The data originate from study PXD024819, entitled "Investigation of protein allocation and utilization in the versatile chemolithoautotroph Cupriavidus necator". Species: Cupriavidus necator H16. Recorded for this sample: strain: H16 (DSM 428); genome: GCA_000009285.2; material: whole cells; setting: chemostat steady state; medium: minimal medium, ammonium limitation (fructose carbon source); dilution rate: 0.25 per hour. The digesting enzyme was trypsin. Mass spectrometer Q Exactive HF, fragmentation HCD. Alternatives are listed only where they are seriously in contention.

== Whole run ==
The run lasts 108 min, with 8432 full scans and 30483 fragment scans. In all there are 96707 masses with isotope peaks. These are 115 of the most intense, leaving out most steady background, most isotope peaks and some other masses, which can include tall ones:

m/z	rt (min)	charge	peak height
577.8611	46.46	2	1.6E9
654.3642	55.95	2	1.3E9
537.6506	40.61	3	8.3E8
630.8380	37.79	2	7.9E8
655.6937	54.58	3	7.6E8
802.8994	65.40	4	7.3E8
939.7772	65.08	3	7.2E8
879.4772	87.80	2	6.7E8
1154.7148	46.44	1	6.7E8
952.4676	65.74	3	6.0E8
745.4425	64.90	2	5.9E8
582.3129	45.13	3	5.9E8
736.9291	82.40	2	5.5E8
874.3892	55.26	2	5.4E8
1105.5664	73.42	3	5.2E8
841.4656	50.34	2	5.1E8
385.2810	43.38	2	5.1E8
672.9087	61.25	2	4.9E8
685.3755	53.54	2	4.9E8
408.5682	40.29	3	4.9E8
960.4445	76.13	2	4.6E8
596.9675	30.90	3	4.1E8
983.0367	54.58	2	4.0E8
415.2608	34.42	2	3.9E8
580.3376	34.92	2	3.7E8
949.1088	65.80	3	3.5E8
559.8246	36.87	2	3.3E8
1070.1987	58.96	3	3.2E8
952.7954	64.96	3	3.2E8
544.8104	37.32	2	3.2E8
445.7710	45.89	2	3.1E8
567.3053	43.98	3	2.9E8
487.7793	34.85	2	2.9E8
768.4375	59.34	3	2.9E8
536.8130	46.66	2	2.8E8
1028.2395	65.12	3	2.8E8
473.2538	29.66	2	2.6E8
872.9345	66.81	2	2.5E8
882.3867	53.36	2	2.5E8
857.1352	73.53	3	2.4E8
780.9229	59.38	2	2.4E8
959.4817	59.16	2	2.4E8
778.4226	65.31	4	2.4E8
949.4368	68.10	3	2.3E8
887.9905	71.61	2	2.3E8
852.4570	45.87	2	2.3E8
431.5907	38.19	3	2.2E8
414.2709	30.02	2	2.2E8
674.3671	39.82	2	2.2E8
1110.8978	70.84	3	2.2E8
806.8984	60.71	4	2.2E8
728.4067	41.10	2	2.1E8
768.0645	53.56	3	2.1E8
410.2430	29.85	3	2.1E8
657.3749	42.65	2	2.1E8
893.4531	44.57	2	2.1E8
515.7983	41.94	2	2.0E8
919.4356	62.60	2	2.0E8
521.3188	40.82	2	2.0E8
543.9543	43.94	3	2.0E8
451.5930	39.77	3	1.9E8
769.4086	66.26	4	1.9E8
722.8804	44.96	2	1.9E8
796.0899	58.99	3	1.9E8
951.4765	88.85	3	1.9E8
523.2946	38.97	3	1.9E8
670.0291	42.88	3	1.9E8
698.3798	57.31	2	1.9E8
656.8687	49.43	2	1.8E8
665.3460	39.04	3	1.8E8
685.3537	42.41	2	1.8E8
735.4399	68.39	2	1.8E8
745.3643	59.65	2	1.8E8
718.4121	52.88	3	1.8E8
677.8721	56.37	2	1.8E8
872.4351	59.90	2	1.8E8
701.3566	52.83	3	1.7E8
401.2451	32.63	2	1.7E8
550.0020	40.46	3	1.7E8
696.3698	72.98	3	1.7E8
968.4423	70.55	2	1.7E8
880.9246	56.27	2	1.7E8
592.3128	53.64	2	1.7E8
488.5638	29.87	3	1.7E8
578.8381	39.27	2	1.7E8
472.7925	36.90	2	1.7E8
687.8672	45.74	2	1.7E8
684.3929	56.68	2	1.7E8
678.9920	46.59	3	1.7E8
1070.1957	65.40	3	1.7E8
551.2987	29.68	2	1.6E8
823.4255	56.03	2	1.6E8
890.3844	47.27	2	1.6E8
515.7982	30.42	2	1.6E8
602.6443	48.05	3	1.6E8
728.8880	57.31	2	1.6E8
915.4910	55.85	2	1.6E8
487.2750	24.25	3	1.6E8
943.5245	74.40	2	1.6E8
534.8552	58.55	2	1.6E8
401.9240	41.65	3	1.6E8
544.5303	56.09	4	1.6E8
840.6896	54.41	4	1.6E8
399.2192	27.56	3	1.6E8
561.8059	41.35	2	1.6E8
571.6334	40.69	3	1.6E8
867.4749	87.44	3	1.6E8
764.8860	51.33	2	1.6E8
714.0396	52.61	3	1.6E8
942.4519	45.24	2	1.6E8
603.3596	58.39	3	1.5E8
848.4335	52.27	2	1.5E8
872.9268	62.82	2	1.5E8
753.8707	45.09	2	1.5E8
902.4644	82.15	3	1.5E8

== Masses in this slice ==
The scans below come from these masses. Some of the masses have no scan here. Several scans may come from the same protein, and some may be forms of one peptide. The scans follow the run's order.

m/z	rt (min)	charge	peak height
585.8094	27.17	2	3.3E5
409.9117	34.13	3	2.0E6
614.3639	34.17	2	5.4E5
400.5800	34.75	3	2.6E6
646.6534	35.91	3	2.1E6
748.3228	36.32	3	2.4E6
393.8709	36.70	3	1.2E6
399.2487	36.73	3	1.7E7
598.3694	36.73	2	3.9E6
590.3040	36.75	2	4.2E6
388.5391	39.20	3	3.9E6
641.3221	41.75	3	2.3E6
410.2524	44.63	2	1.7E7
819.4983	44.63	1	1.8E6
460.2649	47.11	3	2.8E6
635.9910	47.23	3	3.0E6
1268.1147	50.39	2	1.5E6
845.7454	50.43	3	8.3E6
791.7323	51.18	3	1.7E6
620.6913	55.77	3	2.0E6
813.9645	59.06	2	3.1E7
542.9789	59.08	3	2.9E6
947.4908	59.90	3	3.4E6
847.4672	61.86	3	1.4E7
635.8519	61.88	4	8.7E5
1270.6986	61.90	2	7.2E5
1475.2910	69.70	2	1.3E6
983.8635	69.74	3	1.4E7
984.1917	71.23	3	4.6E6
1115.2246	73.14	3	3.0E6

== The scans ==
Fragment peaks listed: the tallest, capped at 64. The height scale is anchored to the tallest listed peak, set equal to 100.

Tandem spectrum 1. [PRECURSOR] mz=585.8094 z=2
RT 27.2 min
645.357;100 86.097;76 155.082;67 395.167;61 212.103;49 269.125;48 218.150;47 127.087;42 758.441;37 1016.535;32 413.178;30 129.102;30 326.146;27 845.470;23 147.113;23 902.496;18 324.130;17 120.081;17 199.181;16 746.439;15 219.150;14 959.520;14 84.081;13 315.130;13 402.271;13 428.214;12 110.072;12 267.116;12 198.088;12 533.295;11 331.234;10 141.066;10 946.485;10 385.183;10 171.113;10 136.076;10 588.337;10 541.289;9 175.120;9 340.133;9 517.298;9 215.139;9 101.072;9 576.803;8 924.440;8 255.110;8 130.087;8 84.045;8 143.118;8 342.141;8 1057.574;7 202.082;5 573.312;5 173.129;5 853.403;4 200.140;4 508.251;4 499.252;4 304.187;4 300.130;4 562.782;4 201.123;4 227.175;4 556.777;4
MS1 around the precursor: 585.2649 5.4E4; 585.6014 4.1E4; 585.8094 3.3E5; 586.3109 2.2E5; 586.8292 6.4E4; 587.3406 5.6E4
Possible identities: {"[Delta:H(2)C(2)]-AGGGGSIGADAIAK": "fairly confident"}
From: Probable extra-cytoplasmic solute receptor (H16_A0592, Q0KE31)
Fragment ions: imm(K-NH3) (84.081); imm(L/I) (86.097); a2 (127.087); y1-H2O (129.102); y1-NH3 (130.087); int IG-CO (143.118); y1 (147.113); b2 (155.082); int IG (171.113); y2-H2O (200.140); y2-NH3 (201.123); int GGS (202.082); b3 (212.103); y2 (218.150); b4 (269.125); int GADA (315.130); b5 (326.146); y3 (331.234); a6 (385.183); b6-H2O (395.167); y4 (402.271); b6 (413.178); b7-H2O (508.251); y5 (517.298); prec-H2O++ (576.803); y6 (588.337); y7 (645.357); y8 (758.441); y9 (845.470); y10 (902.496); y11 (959.520); y12 (1016.535)

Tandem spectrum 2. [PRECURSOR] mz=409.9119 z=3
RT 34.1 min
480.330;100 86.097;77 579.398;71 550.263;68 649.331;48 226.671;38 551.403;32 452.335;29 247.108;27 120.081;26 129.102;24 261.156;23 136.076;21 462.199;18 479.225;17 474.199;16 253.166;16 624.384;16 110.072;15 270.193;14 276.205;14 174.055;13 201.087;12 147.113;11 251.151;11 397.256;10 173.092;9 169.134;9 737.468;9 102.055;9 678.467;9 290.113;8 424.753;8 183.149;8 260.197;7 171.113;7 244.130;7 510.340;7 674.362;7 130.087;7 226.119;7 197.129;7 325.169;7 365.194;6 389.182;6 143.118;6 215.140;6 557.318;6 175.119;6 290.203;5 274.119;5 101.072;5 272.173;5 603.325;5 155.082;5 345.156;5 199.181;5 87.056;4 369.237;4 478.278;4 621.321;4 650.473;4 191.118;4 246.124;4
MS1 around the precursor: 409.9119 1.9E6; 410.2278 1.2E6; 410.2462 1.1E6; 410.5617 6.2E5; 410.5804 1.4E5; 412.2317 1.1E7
Possible identities: {"LRPIVVAW[Dioxidation]NK": "fairly confident"}
From: Probable extra-cytoplasmic solute receptor (H16_A0592, Q0KE31)
Fragment ions: imm(L/I) (86.097); imm(N) (87.056); y1-H2O (129.102); y1-NH3 (130.087); int VA-CO (143.118); y1 (147.113); int VA (171.113); b3-H2O++ (175.119); y2-NH3 (244.130); b2-NH3 (253.166); y2 (261.156); b2 (270.193); int AW[Dioxidation] (290.113); b5++ (290.203); y5++ (325.169); int VAW[Dioxidation] (389.182); a4 (452.335); y3-NH3 (462.199); y3 (479.225); b4 (480.330); y4 (550.263); a5 (551.403); b5 (579.398); y5 (649.331); a6 (650.473); b6 (678.467)

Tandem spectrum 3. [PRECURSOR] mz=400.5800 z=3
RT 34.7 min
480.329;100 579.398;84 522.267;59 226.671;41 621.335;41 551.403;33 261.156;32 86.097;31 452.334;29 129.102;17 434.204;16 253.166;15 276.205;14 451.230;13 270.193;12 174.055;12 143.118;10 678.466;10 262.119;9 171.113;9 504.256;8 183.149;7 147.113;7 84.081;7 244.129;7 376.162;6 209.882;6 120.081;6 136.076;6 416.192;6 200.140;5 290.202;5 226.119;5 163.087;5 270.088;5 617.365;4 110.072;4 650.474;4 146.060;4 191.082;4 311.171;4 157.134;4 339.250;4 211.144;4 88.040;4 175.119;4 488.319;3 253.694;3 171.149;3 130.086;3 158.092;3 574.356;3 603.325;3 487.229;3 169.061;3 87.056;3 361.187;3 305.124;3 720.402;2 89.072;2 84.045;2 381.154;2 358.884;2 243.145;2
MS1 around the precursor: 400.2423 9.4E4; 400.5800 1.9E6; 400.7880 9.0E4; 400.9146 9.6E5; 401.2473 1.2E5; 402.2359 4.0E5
Relative to scan 2, this peptide measures about 28.00 Da lighter. The peaks in common include scan 2's b2, b4, b5, b5++, b6, y1 and y2. Moved by the same mass, divided by the ion's charge: scan 2's y3 to 451.230, y4 to 522.267, y5 to 621.335, y5++ to 311.171.
Possible identities: {"LRPIVVAW[Trp->Kynurenin]NK": "fairly confident"}
From: Probable extra-cytoplasmic solute receptor (H16_A0592, Q0KE31)
Fragment ions: imm(K-NH3) (84.081); imm(L/I) (86.097); imm(N) (87.056); y1-H2O (129.102); y1-NH3 (130.086); int VA-CO (143.118); y1 (147.113); int VA (171.113); b3-H2O++ (175.119); int PI-CO (183.149); int PI (211.144); y3++ (226.119); y2-H2O (243.145); y2-NH3 (244.129); b2-NH3 (253.166); y2 (261.156); int AW[Trp->Kynurenin] (262.119); b2 (270.193); b5++ (290.202); int W[Trp->Kynurenin]N (305.124); y5++ (311.171); a3 (339.250); int VAW[Trp->Kynurenin] (361.187); int AW[Trp->Kynurenin]N (376.162); y3-NH3 (434.204); y3 (451.230); a4 (452.334); b4 (480.329); y4-H2O (504.256); y4 (522.267); a5 (551.403); b5 (579.398); y5 (621.335); a6 (650.474); b6 (678.466); y6 (720.402)

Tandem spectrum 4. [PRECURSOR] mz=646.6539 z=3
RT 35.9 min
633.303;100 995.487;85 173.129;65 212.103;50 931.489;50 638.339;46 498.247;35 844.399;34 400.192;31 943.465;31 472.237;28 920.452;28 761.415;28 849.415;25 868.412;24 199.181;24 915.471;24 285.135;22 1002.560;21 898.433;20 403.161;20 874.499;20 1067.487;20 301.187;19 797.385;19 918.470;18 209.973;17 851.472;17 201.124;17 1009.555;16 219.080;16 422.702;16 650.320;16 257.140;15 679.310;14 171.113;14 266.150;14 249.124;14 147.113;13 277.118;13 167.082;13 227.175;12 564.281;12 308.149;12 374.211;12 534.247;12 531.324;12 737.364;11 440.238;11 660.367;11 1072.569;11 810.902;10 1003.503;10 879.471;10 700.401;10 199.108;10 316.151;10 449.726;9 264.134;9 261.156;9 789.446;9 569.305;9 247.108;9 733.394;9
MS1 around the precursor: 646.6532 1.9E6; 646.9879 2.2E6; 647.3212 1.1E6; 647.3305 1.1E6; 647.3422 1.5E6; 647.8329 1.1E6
Possible identities: {"RLESM[Oxidation]PNVPTFGEM[Oxidation]GLK": "fairly confident"}
From: Probable extra-cytoplasmic solute receptor (H16_A0592, Q0KE31)
Fragment ions: y1 (147.113); b5-H2O++ (308.149); b7++ (422.702); b8++ (472.237); y9++ (498.247); b5-CH4SO (569.305); b5 (633.303); y6 (650.320); y7 (797.385); b7 (844.399); b8-CH4SO (879.471); y8 (898.433); a8 (915.471); y9-CH4SO (931.489); b8 (943.465); y9 (995.487)

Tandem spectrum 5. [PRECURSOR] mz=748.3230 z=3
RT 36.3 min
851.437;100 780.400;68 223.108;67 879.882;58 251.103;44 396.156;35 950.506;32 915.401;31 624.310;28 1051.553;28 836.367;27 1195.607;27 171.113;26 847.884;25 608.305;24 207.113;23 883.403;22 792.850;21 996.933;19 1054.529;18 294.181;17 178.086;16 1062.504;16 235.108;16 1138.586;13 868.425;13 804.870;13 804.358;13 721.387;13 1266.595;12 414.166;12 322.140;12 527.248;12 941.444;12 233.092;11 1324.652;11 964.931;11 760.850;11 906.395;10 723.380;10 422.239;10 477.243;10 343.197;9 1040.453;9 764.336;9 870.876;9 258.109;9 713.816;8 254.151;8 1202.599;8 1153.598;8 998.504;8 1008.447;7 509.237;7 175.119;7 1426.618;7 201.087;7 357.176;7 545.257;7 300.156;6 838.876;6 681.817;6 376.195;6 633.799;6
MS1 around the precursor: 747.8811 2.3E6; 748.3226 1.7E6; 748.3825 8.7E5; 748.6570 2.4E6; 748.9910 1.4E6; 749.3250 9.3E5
Possible identities: {"YSYASSGTC[Carbamidomethyl]GFGHM[Oxidation]LGEQFK": "confident"}
From: Probable extra-cytoplasmic solute receptor (H16_A0592, Q0KE31)
Fragment ions: int LG (171.113); int YA-CO (207.113); a2 (223.108); b2-H2O (233.092); int YA (235.108); b2 (251.103); int EQ (258.109); y2 (294.181); int LGE (300.156); int SYA (322.140); b3-H2O (396.156); b3 (414.166); y3 (422.239); y5 (608.305); y11++ (633.799); y12-CH4SO++ (681.817); y12++ (713.816); y6 (721.387); y14-CH4SO++ (760.850); y13++ (764.336); y14++ (792.850); y15++ (836.367); y16-CH4SO++ (847.884); y7 (868.425); y16-H2O++ (870.876); y16++ (879.882); y17-CH4SO++ (883.403); y17-H2O++ (906.395); y17++ (915.401); y18-CH4SO++ (964.931); y18++ (996.933); y9-CH4SO (998.504); y19-CH4SO++ (1008.447); y19++ (1040.453); y9 (1062.504); y11-CH4SO (1202.599); y11 (1266.595); y12 (1426.618)
Another precursor seems to contribute: GTLAVLNDEIHTGR (2+, m/z 748.40): y1 (175.119); b4 (343.197); y8 (941.444); y9 (1054.529); y10 (1153.598)

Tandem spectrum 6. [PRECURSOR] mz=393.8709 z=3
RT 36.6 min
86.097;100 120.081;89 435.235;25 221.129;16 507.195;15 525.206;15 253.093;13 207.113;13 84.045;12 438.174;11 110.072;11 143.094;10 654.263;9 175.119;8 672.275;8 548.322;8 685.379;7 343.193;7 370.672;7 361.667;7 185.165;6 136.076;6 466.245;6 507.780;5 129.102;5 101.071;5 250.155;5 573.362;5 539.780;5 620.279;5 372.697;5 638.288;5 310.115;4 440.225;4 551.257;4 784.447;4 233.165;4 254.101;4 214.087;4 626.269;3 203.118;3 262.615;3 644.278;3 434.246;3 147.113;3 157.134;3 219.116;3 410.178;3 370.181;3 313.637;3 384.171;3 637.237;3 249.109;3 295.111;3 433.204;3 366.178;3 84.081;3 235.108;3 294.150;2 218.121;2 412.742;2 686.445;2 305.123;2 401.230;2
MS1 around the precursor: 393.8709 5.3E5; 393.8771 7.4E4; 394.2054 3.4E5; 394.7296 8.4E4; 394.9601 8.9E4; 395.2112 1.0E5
Possible identities: {"TFM[Oxidation]VHIPYR": "confident"}
From: Probable extra-cytoplasmic solute receptor (H16_A0592, Q0KE31)
Fragment ions: imm(L/I) (86.097); imm(H) (110.072); imm(F) (120.081); imm(Y) (136.076); y1 (175.119); y3++ (218.121); a2 (221.129); int FM[Oxidation] (295.111); y5++ (343.193); int M[Oxidation]VH (384.171); y7-CH4SO++ (434.246); y3 (435.235); y7++ (466.245); y8-CH4SO++ (507.780); y8++ (539.780); y4 (548.322); y5 (685.379); y6 (784.447)

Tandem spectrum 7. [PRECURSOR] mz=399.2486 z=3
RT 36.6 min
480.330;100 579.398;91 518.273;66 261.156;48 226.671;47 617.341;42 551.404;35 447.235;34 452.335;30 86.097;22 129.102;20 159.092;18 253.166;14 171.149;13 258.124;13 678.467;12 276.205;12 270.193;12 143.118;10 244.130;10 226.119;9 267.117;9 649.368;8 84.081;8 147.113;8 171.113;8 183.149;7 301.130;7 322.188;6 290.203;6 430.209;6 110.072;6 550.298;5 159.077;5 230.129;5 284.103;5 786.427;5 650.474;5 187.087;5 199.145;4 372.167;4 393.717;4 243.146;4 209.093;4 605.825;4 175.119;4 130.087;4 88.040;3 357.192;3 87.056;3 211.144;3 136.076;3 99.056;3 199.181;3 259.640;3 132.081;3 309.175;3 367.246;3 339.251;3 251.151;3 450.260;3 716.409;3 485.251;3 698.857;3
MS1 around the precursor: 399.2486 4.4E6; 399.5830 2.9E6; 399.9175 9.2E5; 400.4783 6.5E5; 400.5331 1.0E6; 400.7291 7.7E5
Against scan 3, the neutral mass is about 3.99 Da lighter. Recurring here: scan 3's b2, b4, b5, b5++, b6, y1 and y2. Shifted by that mass, divided by the ion's charge: scan 3's y3 to 447.235, y4 to 518.273, y5 to 617.341, y5++ to 309.175, y6 to 716.409.
Possible identities: {"LRPIVVAWNK": "confident"}
From: Probable extra-cytoplasmic solute receptor (H16_A0592, Q0KE31)
Fragment ions: imm(K-NH3) (84.081); imm(L/I) (86.097); imm(N) (87.056); y1-H2O (129.102); y1-NH3 (130.087); int VA-CO (143.118); y1 (147.113); imm(W) (159.092); int VA (171.113); int VV-CO (171.149); b3-H2O++ (175.119); int PI-CO (183.149); int VV (199.145); int PI (211.144); int AW-CO (230.129); y2-H2O (243.146); y2-NH3 (244.130); b2-NH3 (253.166); int AW (258.124); y4++ (259.640); y2 (261.156); b2 (270.193); b5++ (290.203); int WN (301.130); y5++ (309.175); a3 (339.251); int VAW (357.192); b3 (367.246); int AWN (372.167); y3-NH3 (430.209); y3 (447.235); a4 (452.335); b4 (480.330); y4 (518.273); a5 (551.404); b5 (579.398); y5 (617.341); a6 (650.474); b6 (678.467); y6 (716.409)

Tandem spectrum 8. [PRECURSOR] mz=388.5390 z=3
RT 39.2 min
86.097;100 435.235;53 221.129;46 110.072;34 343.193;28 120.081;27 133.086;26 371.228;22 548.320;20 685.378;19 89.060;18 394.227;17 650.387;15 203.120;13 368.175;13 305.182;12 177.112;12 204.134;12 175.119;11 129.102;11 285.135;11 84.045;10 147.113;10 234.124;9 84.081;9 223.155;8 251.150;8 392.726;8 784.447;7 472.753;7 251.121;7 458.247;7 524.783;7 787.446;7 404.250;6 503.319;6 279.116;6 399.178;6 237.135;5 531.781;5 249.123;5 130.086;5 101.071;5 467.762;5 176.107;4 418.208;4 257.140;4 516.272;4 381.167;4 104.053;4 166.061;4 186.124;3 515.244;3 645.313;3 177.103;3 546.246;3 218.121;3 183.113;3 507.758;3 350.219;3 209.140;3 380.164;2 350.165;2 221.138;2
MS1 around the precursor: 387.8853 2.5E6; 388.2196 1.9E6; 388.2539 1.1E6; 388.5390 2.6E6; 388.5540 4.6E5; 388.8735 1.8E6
Against scan 6, the neutral mass is about 16.00 Da lighter. The peaks in common include that scan's y1, y3, y3++, y4, y5, y5++ and y6. Shifted by that mass, divided by the ion's charge: scan 6's y7++ to 458.247, y8++ to 531.781.
Possible identities: {"TFMVHIPYR": "confident"}
From: Probable extra-cytoplasmic solute receptor (H16_A0592, Q0KE31)
Fragment ions: imm(L/I) (86.097); imm(M) (104.053); imm(H) (110.072); imm(F) (120.081); y1 (175.119); int VH-CO (209.140); y3++ (218.121); a2 (221.129); int HI-CO (223.155); int VH (237.135); b2 (249.123); int FM-CO (251.121); int HI (251.150); int FM (279.116); y5++ (343.193); int VHI (350.219); int MVH (368.175); b3 (380.164); y6++ (392.726); y3-NH3 (418.208); y3 (435.235); y7++ (458.247); int FMVH (515.244); y8++ (531.781); y4 (548.320); y5 (685.378); y6 (784.447)
Another precursor seems to contribute: INFHFVVTGK (3+, m/z 387.89): y1 (147.113); y2 (204.134); y3 (305.182); y4 (404.250); y5 (503.319); y6 (650.387); y7 (787.446)

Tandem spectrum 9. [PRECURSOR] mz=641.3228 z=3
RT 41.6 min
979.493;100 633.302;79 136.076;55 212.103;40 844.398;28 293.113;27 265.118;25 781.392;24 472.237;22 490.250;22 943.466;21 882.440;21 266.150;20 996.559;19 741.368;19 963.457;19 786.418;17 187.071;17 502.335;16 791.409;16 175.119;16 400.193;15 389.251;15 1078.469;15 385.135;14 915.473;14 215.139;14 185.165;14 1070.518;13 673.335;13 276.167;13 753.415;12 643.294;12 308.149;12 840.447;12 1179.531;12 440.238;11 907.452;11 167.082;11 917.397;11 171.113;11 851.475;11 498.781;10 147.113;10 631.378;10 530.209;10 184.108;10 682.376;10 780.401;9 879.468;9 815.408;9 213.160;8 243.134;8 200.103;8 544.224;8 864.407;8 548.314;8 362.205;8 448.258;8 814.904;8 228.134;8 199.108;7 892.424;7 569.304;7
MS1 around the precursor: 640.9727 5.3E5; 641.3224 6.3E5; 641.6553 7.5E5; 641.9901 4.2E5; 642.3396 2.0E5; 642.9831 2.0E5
Relative to scan 4, this peptide measures about 15.99 Da lighter. Recurring here: scan 4's b5, b7, b8, b8++ and y1. Moved by the same mass, divided by the ion's charge: that scan's y7 to 781.392, y8 to 882.440, y9 to 979.493, y9++ to 490.250.
Possible identities: {"RLESM[Oxidation]PNVPTFGEMGLK": "confident"}
From: Probable extra-cytoplasmic solute receptor (H16_A0592, Q0KE31)
Fragment ions: y1 (147.113); b5-H2O++ (308.149); y4 (448.258); b8++ (472.237); y9++ (490.250); b5-CH4SO (569.304); b5 (633.302); b12++ (673.335); b7-CH4SO (780.401); y7 (781.392); b7 (844.398); b8-CH4SO (879.468); y8 (882.440); a8 (915.473); b8 (943.466); y9 (979.493)

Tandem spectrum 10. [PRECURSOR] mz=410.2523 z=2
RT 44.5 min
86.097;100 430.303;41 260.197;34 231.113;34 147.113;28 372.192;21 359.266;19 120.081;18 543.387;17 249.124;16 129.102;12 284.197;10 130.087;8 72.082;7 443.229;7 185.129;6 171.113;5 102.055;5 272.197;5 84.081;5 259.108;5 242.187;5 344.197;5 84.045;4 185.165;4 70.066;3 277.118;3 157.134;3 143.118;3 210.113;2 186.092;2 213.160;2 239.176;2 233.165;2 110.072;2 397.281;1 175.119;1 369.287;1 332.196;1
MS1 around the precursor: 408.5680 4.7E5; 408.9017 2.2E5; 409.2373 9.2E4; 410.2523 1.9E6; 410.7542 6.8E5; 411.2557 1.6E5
Possible identities: {"EFLAVLK": "confident"}
From: Probable extra-cytoplasmic solute receptor (H16_A0592, Q0KE31)
Fragment ions: imm(V) (72.082); imm(E-H2O) (84.045); imm(K-NH3) (84.081); imm(L/I) (86.097); a1 (102.055); imm(F) (120.081); y1-H2O (129.102); y1-NH3 (130.087); int AV-CO (143.118); y1 (147.113); int LA-CO (157.134); int AV (171.113); int LA (185.129); int VL-CO (185.165); int VL (213.160); y2-H2O (242.187); a2 (249.124); b2-H2O (259.108); y2 (260.197); y5++ (272.197); b2 (277.118); int LAV (284.197); int FLA (332.196); y3 (359.266); b3-H2O (372.192); int LAVL (397.281); y4 (430.303); b4-H2O (443.229); y5 (543.387)

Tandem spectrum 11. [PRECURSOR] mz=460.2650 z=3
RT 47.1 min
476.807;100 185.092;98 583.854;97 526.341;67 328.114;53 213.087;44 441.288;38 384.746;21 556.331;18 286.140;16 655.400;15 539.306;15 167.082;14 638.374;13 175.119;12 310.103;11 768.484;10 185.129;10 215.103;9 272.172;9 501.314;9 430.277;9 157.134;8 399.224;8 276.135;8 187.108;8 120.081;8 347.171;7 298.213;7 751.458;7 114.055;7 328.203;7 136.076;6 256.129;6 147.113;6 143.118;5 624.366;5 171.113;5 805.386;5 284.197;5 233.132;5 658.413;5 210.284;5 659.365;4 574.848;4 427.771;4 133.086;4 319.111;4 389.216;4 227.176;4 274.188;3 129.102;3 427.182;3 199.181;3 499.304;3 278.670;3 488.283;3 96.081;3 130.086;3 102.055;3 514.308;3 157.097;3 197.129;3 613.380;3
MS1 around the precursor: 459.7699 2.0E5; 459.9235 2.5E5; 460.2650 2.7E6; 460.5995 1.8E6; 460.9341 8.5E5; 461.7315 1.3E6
Possible identities: unknown

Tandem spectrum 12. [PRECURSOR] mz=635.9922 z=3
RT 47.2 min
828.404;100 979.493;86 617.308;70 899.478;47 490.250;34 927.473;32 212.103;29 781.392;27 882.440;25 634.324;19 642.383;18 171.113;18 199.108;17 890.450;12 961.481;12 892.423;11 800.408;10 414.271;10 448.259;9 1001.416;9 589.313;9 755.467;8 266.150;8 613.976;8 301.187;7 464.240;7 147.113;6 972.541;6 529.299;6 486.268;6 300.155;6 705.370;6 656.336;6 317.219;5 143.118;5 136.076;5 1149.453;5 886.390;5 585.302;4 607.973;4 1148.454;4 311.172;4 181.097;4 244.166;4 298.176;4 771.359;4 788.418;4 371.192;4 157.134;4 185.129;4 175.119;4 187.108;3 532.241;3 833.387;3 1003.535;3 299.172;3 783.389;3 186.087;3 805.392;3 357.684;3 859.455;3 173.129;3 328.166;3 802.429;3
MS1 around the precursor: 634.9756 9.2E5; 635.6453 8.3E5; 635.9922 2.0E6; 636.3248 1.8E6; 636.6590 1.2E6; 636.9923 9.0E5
Compared with scan 9, this peptide measures about 15.99 Da lighter. Shared peaks include that scan's y1, y4, y7, y8, y9 and y9++. Moved by the same mass, divided by the ion's charge: scan 9's b5 to 617.308, b7 to 828.404, b8 to 927.473, b8++ to 464.240.
Possible identities: {"RLESMPNVPTFGEMGLK": "confident"}
From: Probable extra-cytoplasmic solute receptor (H16_A0592, Q0KE31)
Fragment ions: int GL-CO (143.118); y1 (147.113); int GL (171.113); int PT-H2O (181.097); int PT (199.108); int PN (212.103); int VPT (298.176); b5-H2O++ (300.155); int PNV (311.172); y3 (317.219); b6++ (357.684); y4 (448.259); b8++ (464.240); b4 (486.268); y9++ (490.250); int PTFGE (532.241); a5 (589.313); b5 (617.308); y6 (634.324); b12-H2O++ (656.336); y7 (781.392); a7 (800.408); b7 (828.404); y8 (882.440); a8 (899.478); b8 (927.473); y9-H2O (961.481); y9 (979.493)
Another precursor seems to contribute: DVRDVADDDM[Oxidation]ILDIGPK (3+, m/z 634.98): y2 (244.166); y3 (301.187); y4 (414.271); y5 (529.299); b5 (585.302); y6 (642.383); y7 (755.467); b7 (771.359); b8 (886.390); b9 (1001.416); b10 (1148.454)

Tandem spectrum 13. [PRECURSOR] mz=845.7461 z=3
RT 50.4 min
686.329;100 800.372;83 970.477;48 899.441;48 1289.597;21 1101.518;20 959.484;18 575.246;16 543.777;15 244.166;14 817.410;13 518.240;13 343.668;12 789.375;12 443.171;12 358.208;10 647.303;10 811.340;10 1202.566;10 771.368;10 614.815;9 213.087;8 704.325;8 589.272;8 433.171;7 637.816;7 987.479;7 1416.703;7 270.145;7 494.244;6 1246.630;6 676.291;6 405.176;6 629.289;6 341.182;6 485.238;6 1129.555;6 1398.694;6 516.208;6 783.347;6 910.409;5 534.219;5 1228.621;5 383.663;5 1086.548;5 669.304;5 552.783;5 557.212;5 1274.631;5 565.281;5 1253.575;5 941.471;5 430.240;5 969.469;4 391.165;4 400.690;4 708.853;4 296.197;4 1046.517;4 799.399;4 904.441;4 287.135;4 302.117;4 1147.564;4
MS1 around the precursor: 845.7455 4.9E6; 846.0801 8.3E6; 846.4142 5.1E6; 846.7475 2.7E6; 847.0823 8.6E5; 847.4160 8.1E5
Possible identities: {"AAPDGYTIGISTVSTMAVNPAC[Carbamidomethyl]NPK": "confident"}
From: Probable extra-cytoplasmic solute receptor (H16_A0592, Q0KE31)
Fragment ions: int PD (213.087); y2 (244.166); y3-NH3 (341.182); y6++ (343.668); y3 (358.208); int STMA (391.165); y7++ (400.690); int PDGY (433.171); int NPAC[Carbamidomethyl] (443.171); y4 (518.240); int PDGYT (534.219); b6 (575.246); y5 (589.272); int PDGYTI (647.303); y6-NH3 (669.304); b7 (676.291); y6 (686.329); b8-H2O (771.368); y7-NH3 (783.347); b8 (789.375); y7 (800.372); y8 (899.441); b10-H2O (941.471); b10 (959.484); y9 (970.477); b11 (1046.517); y10 (1101.518); b12-H2O (1129.555); b12 (1147.564); y11 (1202.566); b13-H2O (1228.621); b13 (1246.630); y12 (1289.597); b15-H2O (1416.703)

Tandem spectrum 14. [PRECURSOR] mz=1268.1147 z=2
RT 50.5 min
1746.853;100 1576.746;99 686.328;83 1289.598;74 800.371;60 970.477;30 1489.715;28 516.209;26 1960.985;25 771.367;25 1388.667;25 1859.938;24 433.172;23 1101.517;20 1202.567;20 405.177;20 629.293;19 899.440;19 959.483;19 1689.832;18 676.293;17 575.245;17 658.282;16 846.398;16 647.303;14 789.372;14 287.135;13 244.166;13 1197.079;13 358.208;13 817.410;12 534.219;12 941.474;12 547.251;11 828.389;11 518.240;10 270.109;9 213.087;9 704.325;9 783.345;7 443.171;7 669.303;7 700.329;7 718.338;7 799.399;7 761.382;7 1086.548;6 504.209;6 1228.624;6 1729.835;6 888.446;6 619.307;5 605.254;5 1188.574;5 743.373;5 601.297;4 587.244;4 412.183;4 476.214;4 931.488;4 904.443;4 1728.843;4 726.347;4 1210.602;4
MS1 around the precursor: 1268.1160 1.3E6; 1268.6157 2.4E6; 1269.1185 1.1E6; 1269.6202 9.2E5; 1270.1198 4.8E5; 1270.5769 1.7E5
Same neutral mass as scan 13, at another charge and at about the same time. The peaks in common include that scan's y4, y6, y7, y8, y9, y10, y11 and y12.
Possible identities: {"AAPDGYTIGISTVSTMAVNPAC[Carbamidomethyl]NPK": "confident"}
From: Probable extra-cytoplasmic solute receptor (H16_A0592, Q0KE31)
Fragment ions: int PD (213.087); y2 (244.166); int PDG (270.109); y3 (358.208); b5 (412.183); int PDGY (433.172); int NPAC[Carbamidomethyl] (443.171); y4 (518.240); int PDGYT (534.219); a6 (547.251); b6 (575.245); int PDGYTI (647.303); b7-H2O (658.282); y6-NH3 (669.303); b7 (676.293); y6 (686.328); a8 (761.382); b8-H2O (771.367); y7-NH3 (783.345); b8 (789.372); y7 (800.371); b9-H2O (828.389); b9 (846.398); y8 (899.440); a10 (931.488); b10-H2O (941.474); b10 (959.483); y9 (970.477); y10 (1101.517); y23-NH3++ (1188.574); y23++ (1197.079); y11 (1202.567); b13-H2O (1228.624); y12 (1289.598); y13 (1388.667); y14 (1489.715); y15 (1576.746); y16 (1689.832); y17-H2O (1728.843); y17-NH3 (1729.835); y17 (1746.853); y18 (1859.938); y19 (1960.985)

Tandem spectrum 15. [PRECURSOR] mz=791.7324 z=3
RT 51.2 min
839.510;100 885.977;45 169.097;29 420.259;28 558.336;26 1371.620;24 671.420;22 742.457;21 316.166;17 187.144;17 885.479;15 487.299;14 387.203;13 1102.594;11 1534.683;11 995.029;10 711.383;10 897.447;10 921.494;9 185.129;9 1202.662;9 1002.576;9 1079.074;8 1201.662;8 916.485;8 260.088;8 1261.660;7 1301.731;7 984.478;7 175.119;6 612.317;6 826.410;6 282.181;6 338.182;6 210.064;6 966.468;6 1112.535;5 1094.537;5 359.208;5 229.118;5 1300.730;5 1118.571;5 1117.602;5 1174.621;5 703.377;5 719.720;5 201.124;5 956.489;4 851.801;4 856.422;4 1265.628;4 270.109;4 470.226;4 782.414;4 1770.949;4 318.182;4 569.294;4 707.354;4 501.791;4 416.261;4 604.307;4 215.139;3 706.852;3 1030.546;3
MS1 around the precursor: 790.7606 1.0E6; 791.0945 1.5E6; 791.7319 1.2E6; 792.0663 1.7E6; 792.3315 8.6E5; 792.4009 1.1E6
Possible identities: {"LDFVHVDASQSGDYPALAAQLR": "confident"}
From: Glucose-6-phosphate 1-dehydrogenase (zwf1, Q0KEV4)
Fragment ions: int PA (169.097); y1 (175.119); int AL (185.129); a2 (201.124); b2 (229.118); int SGD (260.088); int PAL (282.181); y3 (416.261); y8++ (420.259); y4 (487.299); y9++ (501.791); y5 (558.336); b5 (612.317); y6 (671.420); b6 (711.383); y7 (742.457); b7 (826.410); y8 (839.510); b8 (897.447); a9 (956.489); b9-H2O (966.468); b9 (984.478); y9 (1002.576); b10-H2O (1094.537); b10 (1112.535); y10 (1117.602); y11 (1174.621); y12 (1261.660); b13 (1371.620); b14 (1534.683)

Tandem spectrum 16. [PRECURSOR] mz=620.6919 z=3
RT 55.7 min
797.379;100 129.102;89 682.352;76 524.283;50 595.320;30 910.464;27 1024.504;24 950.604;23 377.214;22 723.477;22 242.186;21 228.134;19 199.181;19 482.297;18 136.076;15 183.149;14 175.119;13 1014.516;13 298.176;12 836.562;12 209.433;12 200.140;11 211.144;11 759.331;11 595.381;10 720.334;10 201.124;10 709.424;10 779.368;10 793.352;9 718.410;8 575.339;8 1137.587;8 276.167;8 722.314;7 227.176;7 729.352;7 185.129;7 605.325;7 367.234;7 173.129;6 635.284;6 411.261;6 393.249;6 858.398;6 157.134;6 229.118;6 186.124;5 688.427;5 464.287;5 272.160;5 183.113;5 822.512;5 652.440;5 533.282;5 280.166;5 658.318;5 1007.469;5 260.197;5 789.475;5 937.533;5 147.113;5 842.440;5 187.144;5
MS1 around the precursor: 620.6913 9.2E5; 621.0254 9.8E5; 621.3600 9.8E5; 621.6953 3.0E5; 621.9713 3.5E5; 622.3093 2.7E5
Possible identities: {"LKPLSLALNLDSAFTTR": "confident"}
From: Glucose-6-phosphate 1-dehydrogenase (zwf1, Q0KEV4)
Fragment ions: int LA-CO (157.134); int LS-CO (173.129); y1 (175.119); int LS-H2O (183.113); int PL-CO (183.149); int LA (185.129); int LN-CO (200.140); int LS (201.124); int PL (211.144); int LN (228.134); int LD (229.118); b2 (242.186); int SLA (272.160); y2 (276.167); int PLS-H2O (280.166); int PLS (298.176); y3 (377.214); int PLSL (411.261); int PLSLA (482.297); y4 (524.283); y5 (595.320); int PLSLAL (595.381); b6 (652.440); y6 (682.352); b7 (723.477); y7-H2O (779.368); y7 (797.379); b8 (836.562); y8 (910.464); b9 (950.604); y9 (1024.504); y10 (1137.587)

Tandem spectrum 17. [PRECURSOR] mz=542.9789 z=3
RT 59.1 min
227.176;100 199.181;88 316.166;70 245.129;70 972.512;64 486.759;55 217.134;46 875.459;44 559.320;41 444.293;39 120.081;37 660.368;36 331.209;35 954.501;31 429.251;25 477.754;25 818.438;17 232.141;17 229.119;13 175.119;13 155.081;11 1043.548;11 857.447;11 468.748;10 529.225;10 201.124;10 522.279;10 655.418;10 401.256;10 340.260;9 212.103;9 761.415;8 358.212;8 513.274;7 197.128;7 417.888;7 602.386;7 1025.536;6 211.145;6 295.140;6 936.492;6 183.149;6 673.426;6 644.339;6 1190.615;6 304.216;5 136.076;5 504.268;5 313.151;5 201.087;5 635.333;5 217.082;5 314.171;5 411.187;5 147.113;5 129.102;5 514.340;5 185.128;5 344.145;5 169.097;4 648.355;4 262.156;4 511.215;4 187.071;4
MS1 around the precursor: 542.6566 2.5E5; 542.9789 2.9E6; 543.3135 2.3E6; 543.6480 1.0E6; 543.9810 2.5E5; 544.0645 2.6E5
Possible identities: {"LIIPFAPGGTTDIVGR": "confident"}
From: Probable extra-cytoplasmic solute receptor (H16_A0592, Q0KE31)
Fragment ions: imm(F) (120.081); int PG (155.081); int AP (169.097); y1 (175.119); int IP-CO (183.149); a2 (199.181); int DI-CO (201.124); int IP (211.145); int PGG (212.103); int TD (217.082); int PF-CO (217.134); b2 (227.176); int DI (229.119); y2 (232.141); int PF (245.129); int PGGT (313.151); int PFA (316.166); y3 (331.209); b3 (340.260); int IPF (358.212); int IPFA (429.251); y4 (444.293); y10-H2O++ (477.754); y10++ (486.759); y11-H2O++ (513.274); y11++ (522.279); int PGGTTD (529.225); y5 (559.320); y13-H2O++ (635.333); y13++ (644.339); b6 (655.418); y6 (660.368); y7 (761.415); y8 (818.438); y9-H2O (857.447); y9 (875.459); y10-H2O (954.501); y10 (972.512); y11-H2O (1025.536); y11 (1043.548); y12 (1190.615)

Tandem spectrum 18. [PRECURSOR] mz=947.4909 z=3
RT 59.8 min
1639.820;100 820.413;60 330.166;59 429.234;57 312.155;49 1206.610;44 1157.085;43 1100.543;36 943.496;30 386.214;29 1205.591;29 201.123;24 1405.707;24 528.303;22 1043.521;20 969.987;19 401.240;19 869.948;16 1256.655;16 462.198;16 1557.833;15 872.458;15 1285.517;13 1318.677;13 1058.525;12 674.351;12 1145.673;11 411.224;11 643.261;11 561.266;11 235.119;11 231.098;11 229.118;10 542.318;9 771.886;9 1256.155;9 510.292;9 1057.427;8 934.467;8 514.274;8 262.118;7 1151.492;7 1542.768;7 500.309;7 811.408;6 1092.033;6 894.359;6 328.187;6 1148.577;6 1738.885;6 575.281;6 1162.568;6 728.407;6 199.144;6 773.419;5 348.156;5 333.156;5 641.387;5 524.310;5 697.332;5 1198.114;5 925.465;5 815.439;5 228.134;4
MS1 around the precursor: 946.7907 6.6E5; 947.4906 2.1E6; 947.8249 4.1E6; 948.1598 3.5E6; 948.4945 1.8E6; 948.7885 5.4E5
Possible identities: {"VTEVVINFAEVPHSIFDAGSTLQPNR": "confident"}
From: Glucose-6-phosphate 1-dehydrogenase (zwf1, Q0KEV4)
Fragment ions: int VV (199.144); b2 (201.123); int IN (228.134); int EV (229.118); int TE (231.098); int PH (235.119); int NF (262.118); b3-H2O (312.155); int EVV (328.187); b3 (330.166); int NFA (333.156); int FAE (348.156); y3 (386.214); a4 (401.240); b4-H2O (411.224); b4 (429.234); int NFAE (462.198); a5 (500.309); b5-H2O (510.292); y4 (514.274); b5 (528.303); b6 (641.387); int PHSIFD (697.332); y6 (728.407); y14++ (771.886); y15-H2O++ (811.408); y7 (815.439); y15++ (820.413); y16++ (869.948); y8 (872.458); y17-H2O++ (925.465); y17++ (934.467); y9 (943.496); y18++ (969.987); y19++ (1043.521); y10 (1058.525); y20-NH3++ (1092.033); y20++ (1100.543); y21-NH3++ (1148.577); y21++ (1157.085); y22-NH3++ (1198.114); y11 (1205.591); y22++ (1206.610); y23++ (1256.155); y23++ isotope (1256.655); y12 (1318.677); y13 (1405.707); y14 (1542.768); y15 (1639.820); y16 (1738.885)

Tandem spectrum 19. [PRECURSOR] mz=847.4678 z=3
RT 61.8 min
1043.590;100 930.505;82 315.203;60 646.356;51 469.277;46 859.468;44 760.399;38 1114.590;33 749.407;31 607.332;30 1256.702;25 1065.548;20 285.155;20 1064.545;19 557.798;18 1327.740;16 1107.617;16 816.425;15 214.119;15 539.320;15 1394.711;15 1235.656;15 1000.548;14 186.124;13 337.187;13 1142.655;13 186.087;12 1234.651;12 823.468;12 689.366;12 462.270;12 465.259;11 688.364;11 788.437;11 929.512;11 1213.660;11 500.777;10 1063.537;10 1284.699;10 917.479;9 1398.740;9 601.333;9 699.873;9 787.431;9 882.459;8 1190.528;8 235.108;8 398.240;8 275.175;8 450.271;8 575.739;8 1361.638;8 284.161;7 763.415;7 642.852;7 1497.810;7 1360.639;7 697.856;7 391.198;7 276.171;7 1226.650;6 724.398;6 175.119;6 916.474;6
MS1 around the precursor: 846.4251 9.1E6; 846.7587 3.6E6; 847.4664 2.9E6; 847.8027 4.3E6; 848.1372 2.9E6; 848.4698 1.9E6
Possible identities: {"DFKPITNLANVANVIAVNPSFPAK": "confident"}
From: Probable extra-cytoplasmic solute receptor (H16_A0592, Q0KE31)
Fragment ions: int AN (186.087); int NV-CO (186.124); int NV (214.119); a2 (235.108); int FK (276.171); int ANV (285.155); y3 (315.203); b3 (391.198); int LANV (398.240); y4 (462.270); b8++ (465.259); b9++ (500.777); int PITNL (539.320); b10++ (557.798); b5 (601.333); b11++ (607.332); b12++ (642.852); y6 (646.356); b13++ (699.873); b14++ (749.407); y7 (760.399); b7 (816.425); y8 (859.468); b8 (929.512); y9 (930.505); b9 (1000.548); y10 (1043.590); b10 (1114.590); y11 (1142.655); b11 (1213.660); y12 (1256.702); b12 (1284.699); y13 (1327.740); b13 (1398.740); b14 (1497.810)

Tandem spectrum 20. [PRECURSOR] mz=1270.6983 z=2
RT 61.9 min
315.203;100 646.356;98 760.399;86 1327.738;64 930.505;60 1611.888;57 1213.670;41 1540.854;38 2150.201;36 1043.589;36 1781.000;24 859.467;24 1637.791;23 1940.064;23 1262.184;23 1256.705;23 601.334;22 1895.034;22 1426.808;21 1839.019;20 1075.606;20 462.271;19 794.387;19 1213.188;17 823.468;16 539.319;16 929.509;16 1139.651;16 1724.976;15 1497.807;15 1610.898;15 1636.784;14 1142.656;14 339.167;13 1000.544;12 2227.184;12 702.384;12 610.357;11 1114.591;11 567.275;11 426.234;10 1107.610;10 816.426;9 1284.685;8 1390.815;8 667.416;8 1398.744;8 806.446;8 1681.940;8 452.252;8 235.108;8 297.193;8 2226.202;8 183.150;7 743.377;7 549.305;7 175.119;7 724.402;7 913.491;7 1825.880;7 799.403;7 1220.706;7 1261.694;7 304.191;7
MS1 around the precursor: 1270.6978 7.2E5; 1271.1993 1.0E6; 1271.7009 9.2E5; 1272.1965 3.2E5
The same neutral mass as scan 19, in a different charge state and at about the same time. The peaks in common include scan 19's y6, y7, y8, y9, y10, y11, y12 and y13.
Possible identities: {"DFKPITNLANVANVIAVNPSFPAK": "confident"}
From: Probable extra-cytoplasmic solute receptor (H16_A0592, Q0KE31)
Fragment ions: a2 (235.108); y3-H2O (297.193); y3 (315.203); int PITN (426.234); y4 (462.271); int PITNL (539.319); y5 (549.305); b5 (601.334); int PITNLA (610.357); y6 (646.356); b6 (702.384); y7-NH3 (743.377); y7 (760.399); b7-NH3 (799.403); y16++ (806.446); b7 (816.426); y8 (859.467); b8 (929.509); y9 (930.505); b9 (1000.544); y10 (1043.589); y21++ (1075.606); b10 (1114.591); y22++ (1139.651); y11 (1142.656); y23++ (1213.188); b11 (1213.670); y12 (1256.705); prec-H2O++ (1261.694); prec-NH3++ (1262.184); b12 (1284.685); y13 (1327.738); b13 (1398.744); y14 (1426.808); b14 (1497.807); y15 (1540.854); b15 (1610.898); y16 (1611.888); b16 (1681.940); y17 (1724.976); b17 (1781.000); y18 (1839.019); b18 (1895.034); y19 (1940.064); y21 (2150.201); b21 (2226.202)

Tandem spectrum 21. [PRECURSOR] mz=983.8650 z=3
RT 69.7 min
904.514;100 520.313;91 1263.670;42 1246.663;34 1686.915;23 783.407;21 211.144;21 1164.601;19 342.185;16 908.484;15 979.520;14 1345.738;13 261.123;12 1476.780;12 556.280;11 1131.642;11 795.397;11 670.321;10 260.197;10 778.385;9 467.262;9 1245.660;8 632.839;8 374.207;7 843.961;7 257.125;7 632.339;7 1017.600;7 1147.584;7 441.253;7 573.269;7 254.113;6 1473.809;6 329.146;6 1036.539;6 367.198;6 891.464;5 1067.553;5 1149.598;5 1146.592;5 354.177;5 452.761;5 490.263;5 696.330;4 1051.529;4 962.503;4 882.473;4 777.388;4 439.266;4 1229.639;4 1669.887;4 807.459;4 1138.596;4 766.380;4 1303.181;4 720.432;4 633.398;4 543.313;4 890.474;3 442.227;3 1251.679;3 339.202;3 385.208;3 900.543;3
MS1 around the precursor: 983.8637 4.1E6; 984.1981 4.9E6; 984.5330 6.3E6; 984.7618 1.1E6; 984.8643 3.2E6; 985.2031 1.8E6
Possible identities: {"GAGPALNDVLAGQVPIMVDNLPSSIPYIK": "confident"}
From: Probable extra-cytoplasmic solute receptor (H16_A0592, Q0KE31)
Fragment ions: int PI (211.144); int AGQ (257.125); y2 (260.197); int PY (261.123); int NDV (329.146); int GPAL (339.202); int PIM (342.185); b5 (354.177); int IPY (374.207); int LPSS (385.208); a6 (439.266); int VPIM (441.253); int LNDV (442.227); y8++ (452.761); b6 (467.262); y4 (520.313); int PIMVD (556.280); y5 (633.398); int PIMVDN (670.321); b8 (696.330); y6 (720.432); b9-H2O (777.388); b9 (795.397); y7 (807.459); y15++ (843.961); b10-H2O (890.474); b10-NH3 (891.464); y8 (904.514); b10 (908.484); b11-NH3 (962.503); b11 (979.520); y9 (1017.600); b12 (1036.539); y10 (1131.642); b13-H2O (1146.592); b13-NH3 (1147.584); b13 (1164.601); y11-NH3 (1229.639); b14-H2O (1245.660); y11 (1246.663); b14 (1263.670); y12 (1345.738); b16 (1473.809); y13 (1476.780); y15-NH3 (1669.887); y15 (1686.915)

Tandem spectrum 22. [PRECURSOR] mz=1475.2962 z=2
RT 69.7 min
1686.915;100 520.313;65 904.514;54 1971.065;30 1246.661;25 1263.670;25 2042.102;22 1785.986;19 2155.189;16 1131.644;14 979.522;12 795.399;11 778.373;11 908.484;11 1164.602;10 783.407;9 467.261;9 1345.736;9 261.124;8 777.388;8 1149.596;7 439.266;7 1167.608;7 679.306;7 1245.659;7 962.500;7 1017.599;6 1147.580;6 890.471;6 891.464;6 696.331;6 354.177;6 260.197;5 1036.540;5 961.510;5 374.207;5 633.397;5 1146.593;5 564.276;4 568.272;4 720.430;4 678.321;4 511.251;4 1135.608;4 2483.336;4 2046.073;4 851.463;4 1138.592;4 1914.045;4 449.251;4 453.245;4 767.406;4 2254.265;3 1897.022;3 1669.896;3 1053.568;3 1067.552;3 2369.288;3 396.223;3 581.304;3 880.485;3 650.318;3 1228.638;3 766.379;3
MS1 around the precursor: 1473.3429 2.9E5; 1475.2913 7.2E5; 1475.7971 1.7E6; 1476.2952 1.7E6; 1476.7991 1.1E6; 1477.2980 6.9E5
The same neutral mass as scan 21, at another charge and at about the same time. Shared peaks include scan 21's y5, y6, y8, y9, y10, y11, y12 and y15.
Possible identities: {"GAGPALNDVLAGQVPIMVDNLPSSIPYIK": "confident"}
From: Probable extra-cytoplasmic solute receptor (H16_A0592, Q0KE31)
Fragment ions: y2 (260.197); int PY (261.124); b5 (354.177); int IPY (374.207); int PALN (396.223); a6 (439.266); b6-H2O (449.251); b6 (467.261); int PALND (511.251); y4 (520.313); b7-NH3 (564.276); b7 (581.304); y5 (633.397); b8-H2O (678.321); b8-NH3 (679.306); b8 (696.331); y6 (720.430); a9 (767.406); b9-H2O (777.388); b9-NH3 (778.373); b9 (795.399); a10 (880.485); b10-H2O (890.471); b10-NH3 (891.464); y8 (904.514); b10 (908.484); b11-H2O (961.510); b11-NH3 (962.500); b11 (979.522); y9 (1017.599); b12 (1036.540); y10 (1131.644); b13-H2O (1146.593); b13-NH3 (1147.580); b13 (1164.602); b14-H2O (1245.659); y11 (1246.661); b14 (1263.670); y12 (1345.736); y15-NH3 (1669.896); y15 (1686.915); y16 (1785.986); y17-NH3 (1897.022); y17 (1914.045); y18 (1971.065); y19 (2042.102); b21 (2046.073); y20 (2155.189); y21 (2254.265); y22 (2369.288); y23 (2483.336)

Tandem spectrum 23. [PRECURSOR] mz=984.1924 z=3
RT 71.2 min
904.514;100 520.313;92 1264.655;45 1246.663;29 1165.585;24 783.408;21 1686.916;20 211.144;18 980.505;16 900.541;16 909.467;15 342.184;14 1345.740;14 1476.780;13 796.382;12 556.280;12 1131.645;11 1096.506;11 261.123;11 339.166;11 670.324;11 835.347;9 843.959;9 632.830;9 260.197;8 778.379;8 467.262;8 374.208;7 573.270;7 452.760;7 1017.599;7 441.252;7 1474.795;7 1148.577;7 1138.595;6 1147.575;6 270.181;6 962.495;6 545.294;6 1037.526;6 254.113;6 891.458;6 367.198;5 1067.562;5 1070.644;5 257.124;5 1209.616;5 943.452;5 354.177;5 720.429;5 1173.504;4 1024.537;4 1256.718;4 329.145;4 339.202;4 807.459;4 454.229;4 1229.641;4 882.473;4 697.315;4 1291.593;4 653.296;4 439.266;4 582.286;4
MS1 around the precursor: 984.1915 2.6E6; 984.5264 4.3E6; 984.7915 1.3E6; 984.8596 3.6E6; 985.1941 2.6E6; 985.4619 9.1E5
Compared with scan 22, the neutral mass is about 0.98 Da heavier. The peaks in common include scan 22's y4, y6, y8, y9, y10, y11, y12 and y15. Moved by the same mass: that scan's b7 to 582.286, b8 to 697.315, b9 to 796.382, b10 to 909.467, b11 to 980.505.
Possible identities: {"GAGPALN[Deamidated]DVLAGQVPIMVDNLPSSIPYIK": "confident"}
From: Probable extra-cytoplasmic solute receptor (H16_A0592, Q0KE31)
Fragment ions: int PI (211.144); int AGQ (257.124); y2 (260.197); int PY (261.123); int VDN (329.145); int GPAL (339.202); int PIM (342.184); b5 (354.177); int IPY (374.208); a6 (439.266); int VPIM (441.252); y8++ (452.760); b6 (467.262); y4 (520.313); int PIMVD (556.280); b7 (582.286); int PIMVDN (670.324); b8 (697.315); y6 (720.429); b9-H2O (778.379); b9 (796.382); y7 (807.459); y15++ (843.959); b10-H2O (891.458); y8 (904.514); b10 (909.467); b11-H2O (962.495); b11 (980.505); y9 (1017.599); b12 (1037.526); y10 (1131.645); b13-H2O (1147.575); b13-H2O isotope (1148.577); b13 (1165.585); y11-NH3 (1229.641); y11 (1246.663); b14 (1264.655); y12 (1345.740); b16 (1474.795); y13 (1476.780); y15 (1686.916)

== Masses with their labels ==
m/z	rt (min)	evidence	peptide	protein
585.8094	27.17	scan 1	[Delta:H(2)C(2)]-AGGGGSIGADAIAK	Probable extra-cytoplasmic solute receptor (Q0KE31)
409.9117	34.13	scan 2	LRPIVVAW[Dioxidation]NK	Probable extra-cytoplasmic solute receptor (Q0KE31)
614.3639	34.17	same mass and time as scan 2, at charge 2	LRPIVVAW[Dioxidation]NK	Probable extra-cytoplasmic solute receptor (Q0KE31)
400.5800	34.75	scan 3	LRPIVVAW[Trp->Kynurenin]NK	Probable extra-cytoplasmic solute receptor (Q0KE31)
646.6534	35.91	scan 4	RLESM[Oxidation]PNVPTFGEM[Oxidation]GLK	Probable extra-cytoplasmic solute receptor (Q0KE31)
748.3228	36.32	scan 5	YSYASSGTC[Carbamidomethyl]GFGHM[Oxidation]LGEQFK	Probable extra-cytoplasmic solute receptor (Q0KE31)
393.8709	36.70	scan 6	TFM[Oxidation]VHIPYR	Probable extra-cytoplasmic solute receptor (Q0KE31)
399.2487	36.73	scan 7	LRPIVVAWNK	Probable extra-cytoplasmic solute receptor (Q0KE31)
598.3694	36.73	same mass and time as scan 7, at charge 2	LRPIVVAWNK	Probable extra-cytoplasmic solute receptor (Q0KE31)
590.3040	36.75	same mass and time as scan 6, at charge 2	TFM[Oxidation]VHIPYR	Probable extra-cytoplasmic solute receptor (Q0KE31)
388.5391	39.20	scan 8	TFMVHIPYR	Probable extra-cytoplasmic solute receptor (Q0KE31)
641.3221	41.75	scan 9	RLESM[Oxidation]PNVPTFGEMGLK	Probable extra-cytoplasmic solute receptor (Q0KE31)
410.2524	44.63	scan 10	EFLAVLK	Probable extra-cytoplasmic solute receptor (Q0KE31)
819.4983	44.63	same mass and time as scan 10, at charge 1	EFLAVLK	Probable extra-cytoplasmic solute receptor (Q0KE31)
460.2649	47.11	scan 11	unknown	-
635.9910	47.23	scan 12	RLESMPNVPTFGEMGLK	Probable extra-cytoplasmic solute receptor (Q0KE31)
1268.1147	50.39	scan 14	AAPDGYTIGISTVSTMAVNPAC[Carbamidomethyl]NPK	Probable extra-cytoplasmic solute receptor (Q0KE31)
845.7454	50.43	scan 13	AAPDGYTIGISTVSTMAVNPAC[Carbamidomethyl]NPK	Probable extra-cytoplasmic solute receptor (Q0KE31)
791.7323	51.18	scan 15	LDFVHVDASQSGDYPALAAQLR	zwf1
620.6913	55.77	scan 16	LKPLSLALNLDSAFTTR	zwf1
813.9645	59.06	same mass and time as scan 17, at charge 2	LIIPFAPGGTTDIVGR	Probable extra-cytoplasmic solute receptor (Q0KE31)
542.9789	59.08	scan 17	LIIPFAPGGTTDIVGR	Probable extra-cytoplasmic solute receptor (Q0KE31)
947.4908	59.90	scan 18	VTEVVINFAEVPHSIFDAGSTLQPNR	zwf1
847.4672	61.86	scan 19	DFKPITNLANVANVIAVNPSFPAK	Probable extra-cytoplasmic solute receptor (Q0KE31)
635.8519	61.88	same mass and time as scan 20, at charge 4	DFKPITNLANVANVIAVNPSFPAK	Probable extra-cytoplasmic solute receptor (Q0KE31)
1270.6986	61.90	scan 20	DFKPITNLANVANVIAVNPSFPAK	Probable extra-cytoplasmic solute receptor (Q0KE31)
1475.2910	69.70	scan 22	GAGPALNDVLAGQVPIMVDNLPSSIPYIK	Probable extra-cytoplasmic solute receptor (Q0KE31)
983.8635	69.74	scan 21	GAGPALNDVLAGQVPIMVDNLPSSIPYIK	Probable extra-cytoplasmic solute receptor (Q0KE31)
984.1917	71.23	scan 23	GAGPALN[Deamidated]DVLAGQVPIMVDNLPSSIPYIK	Probable extra-cytoplasmic solute receptor (Q0KE31)
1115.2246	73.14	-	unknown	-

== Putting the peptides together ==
- Scans 1, 2, 3, 4, 5, 6, 7, 8, 9, 10, 12, 13, 14, 17, 19, 20, 21, 22 and 23: 10 peptides of Probable extra-cytoplasmic solute receptor (H16_A0592, Q0KE31). These scans cover residues 31-46, 66-104, 112-135, 139-145, 151-170, 175-212 and 216-242 of its 322 residues.
- Scans 15, 16 and 18: 3 peptides of Glucose-6-phosphate 1-dehydrogenase (zwf1, Q0KEV4). These scans cover residues 95-116, 353-378 and 404-420 of its 495 residues.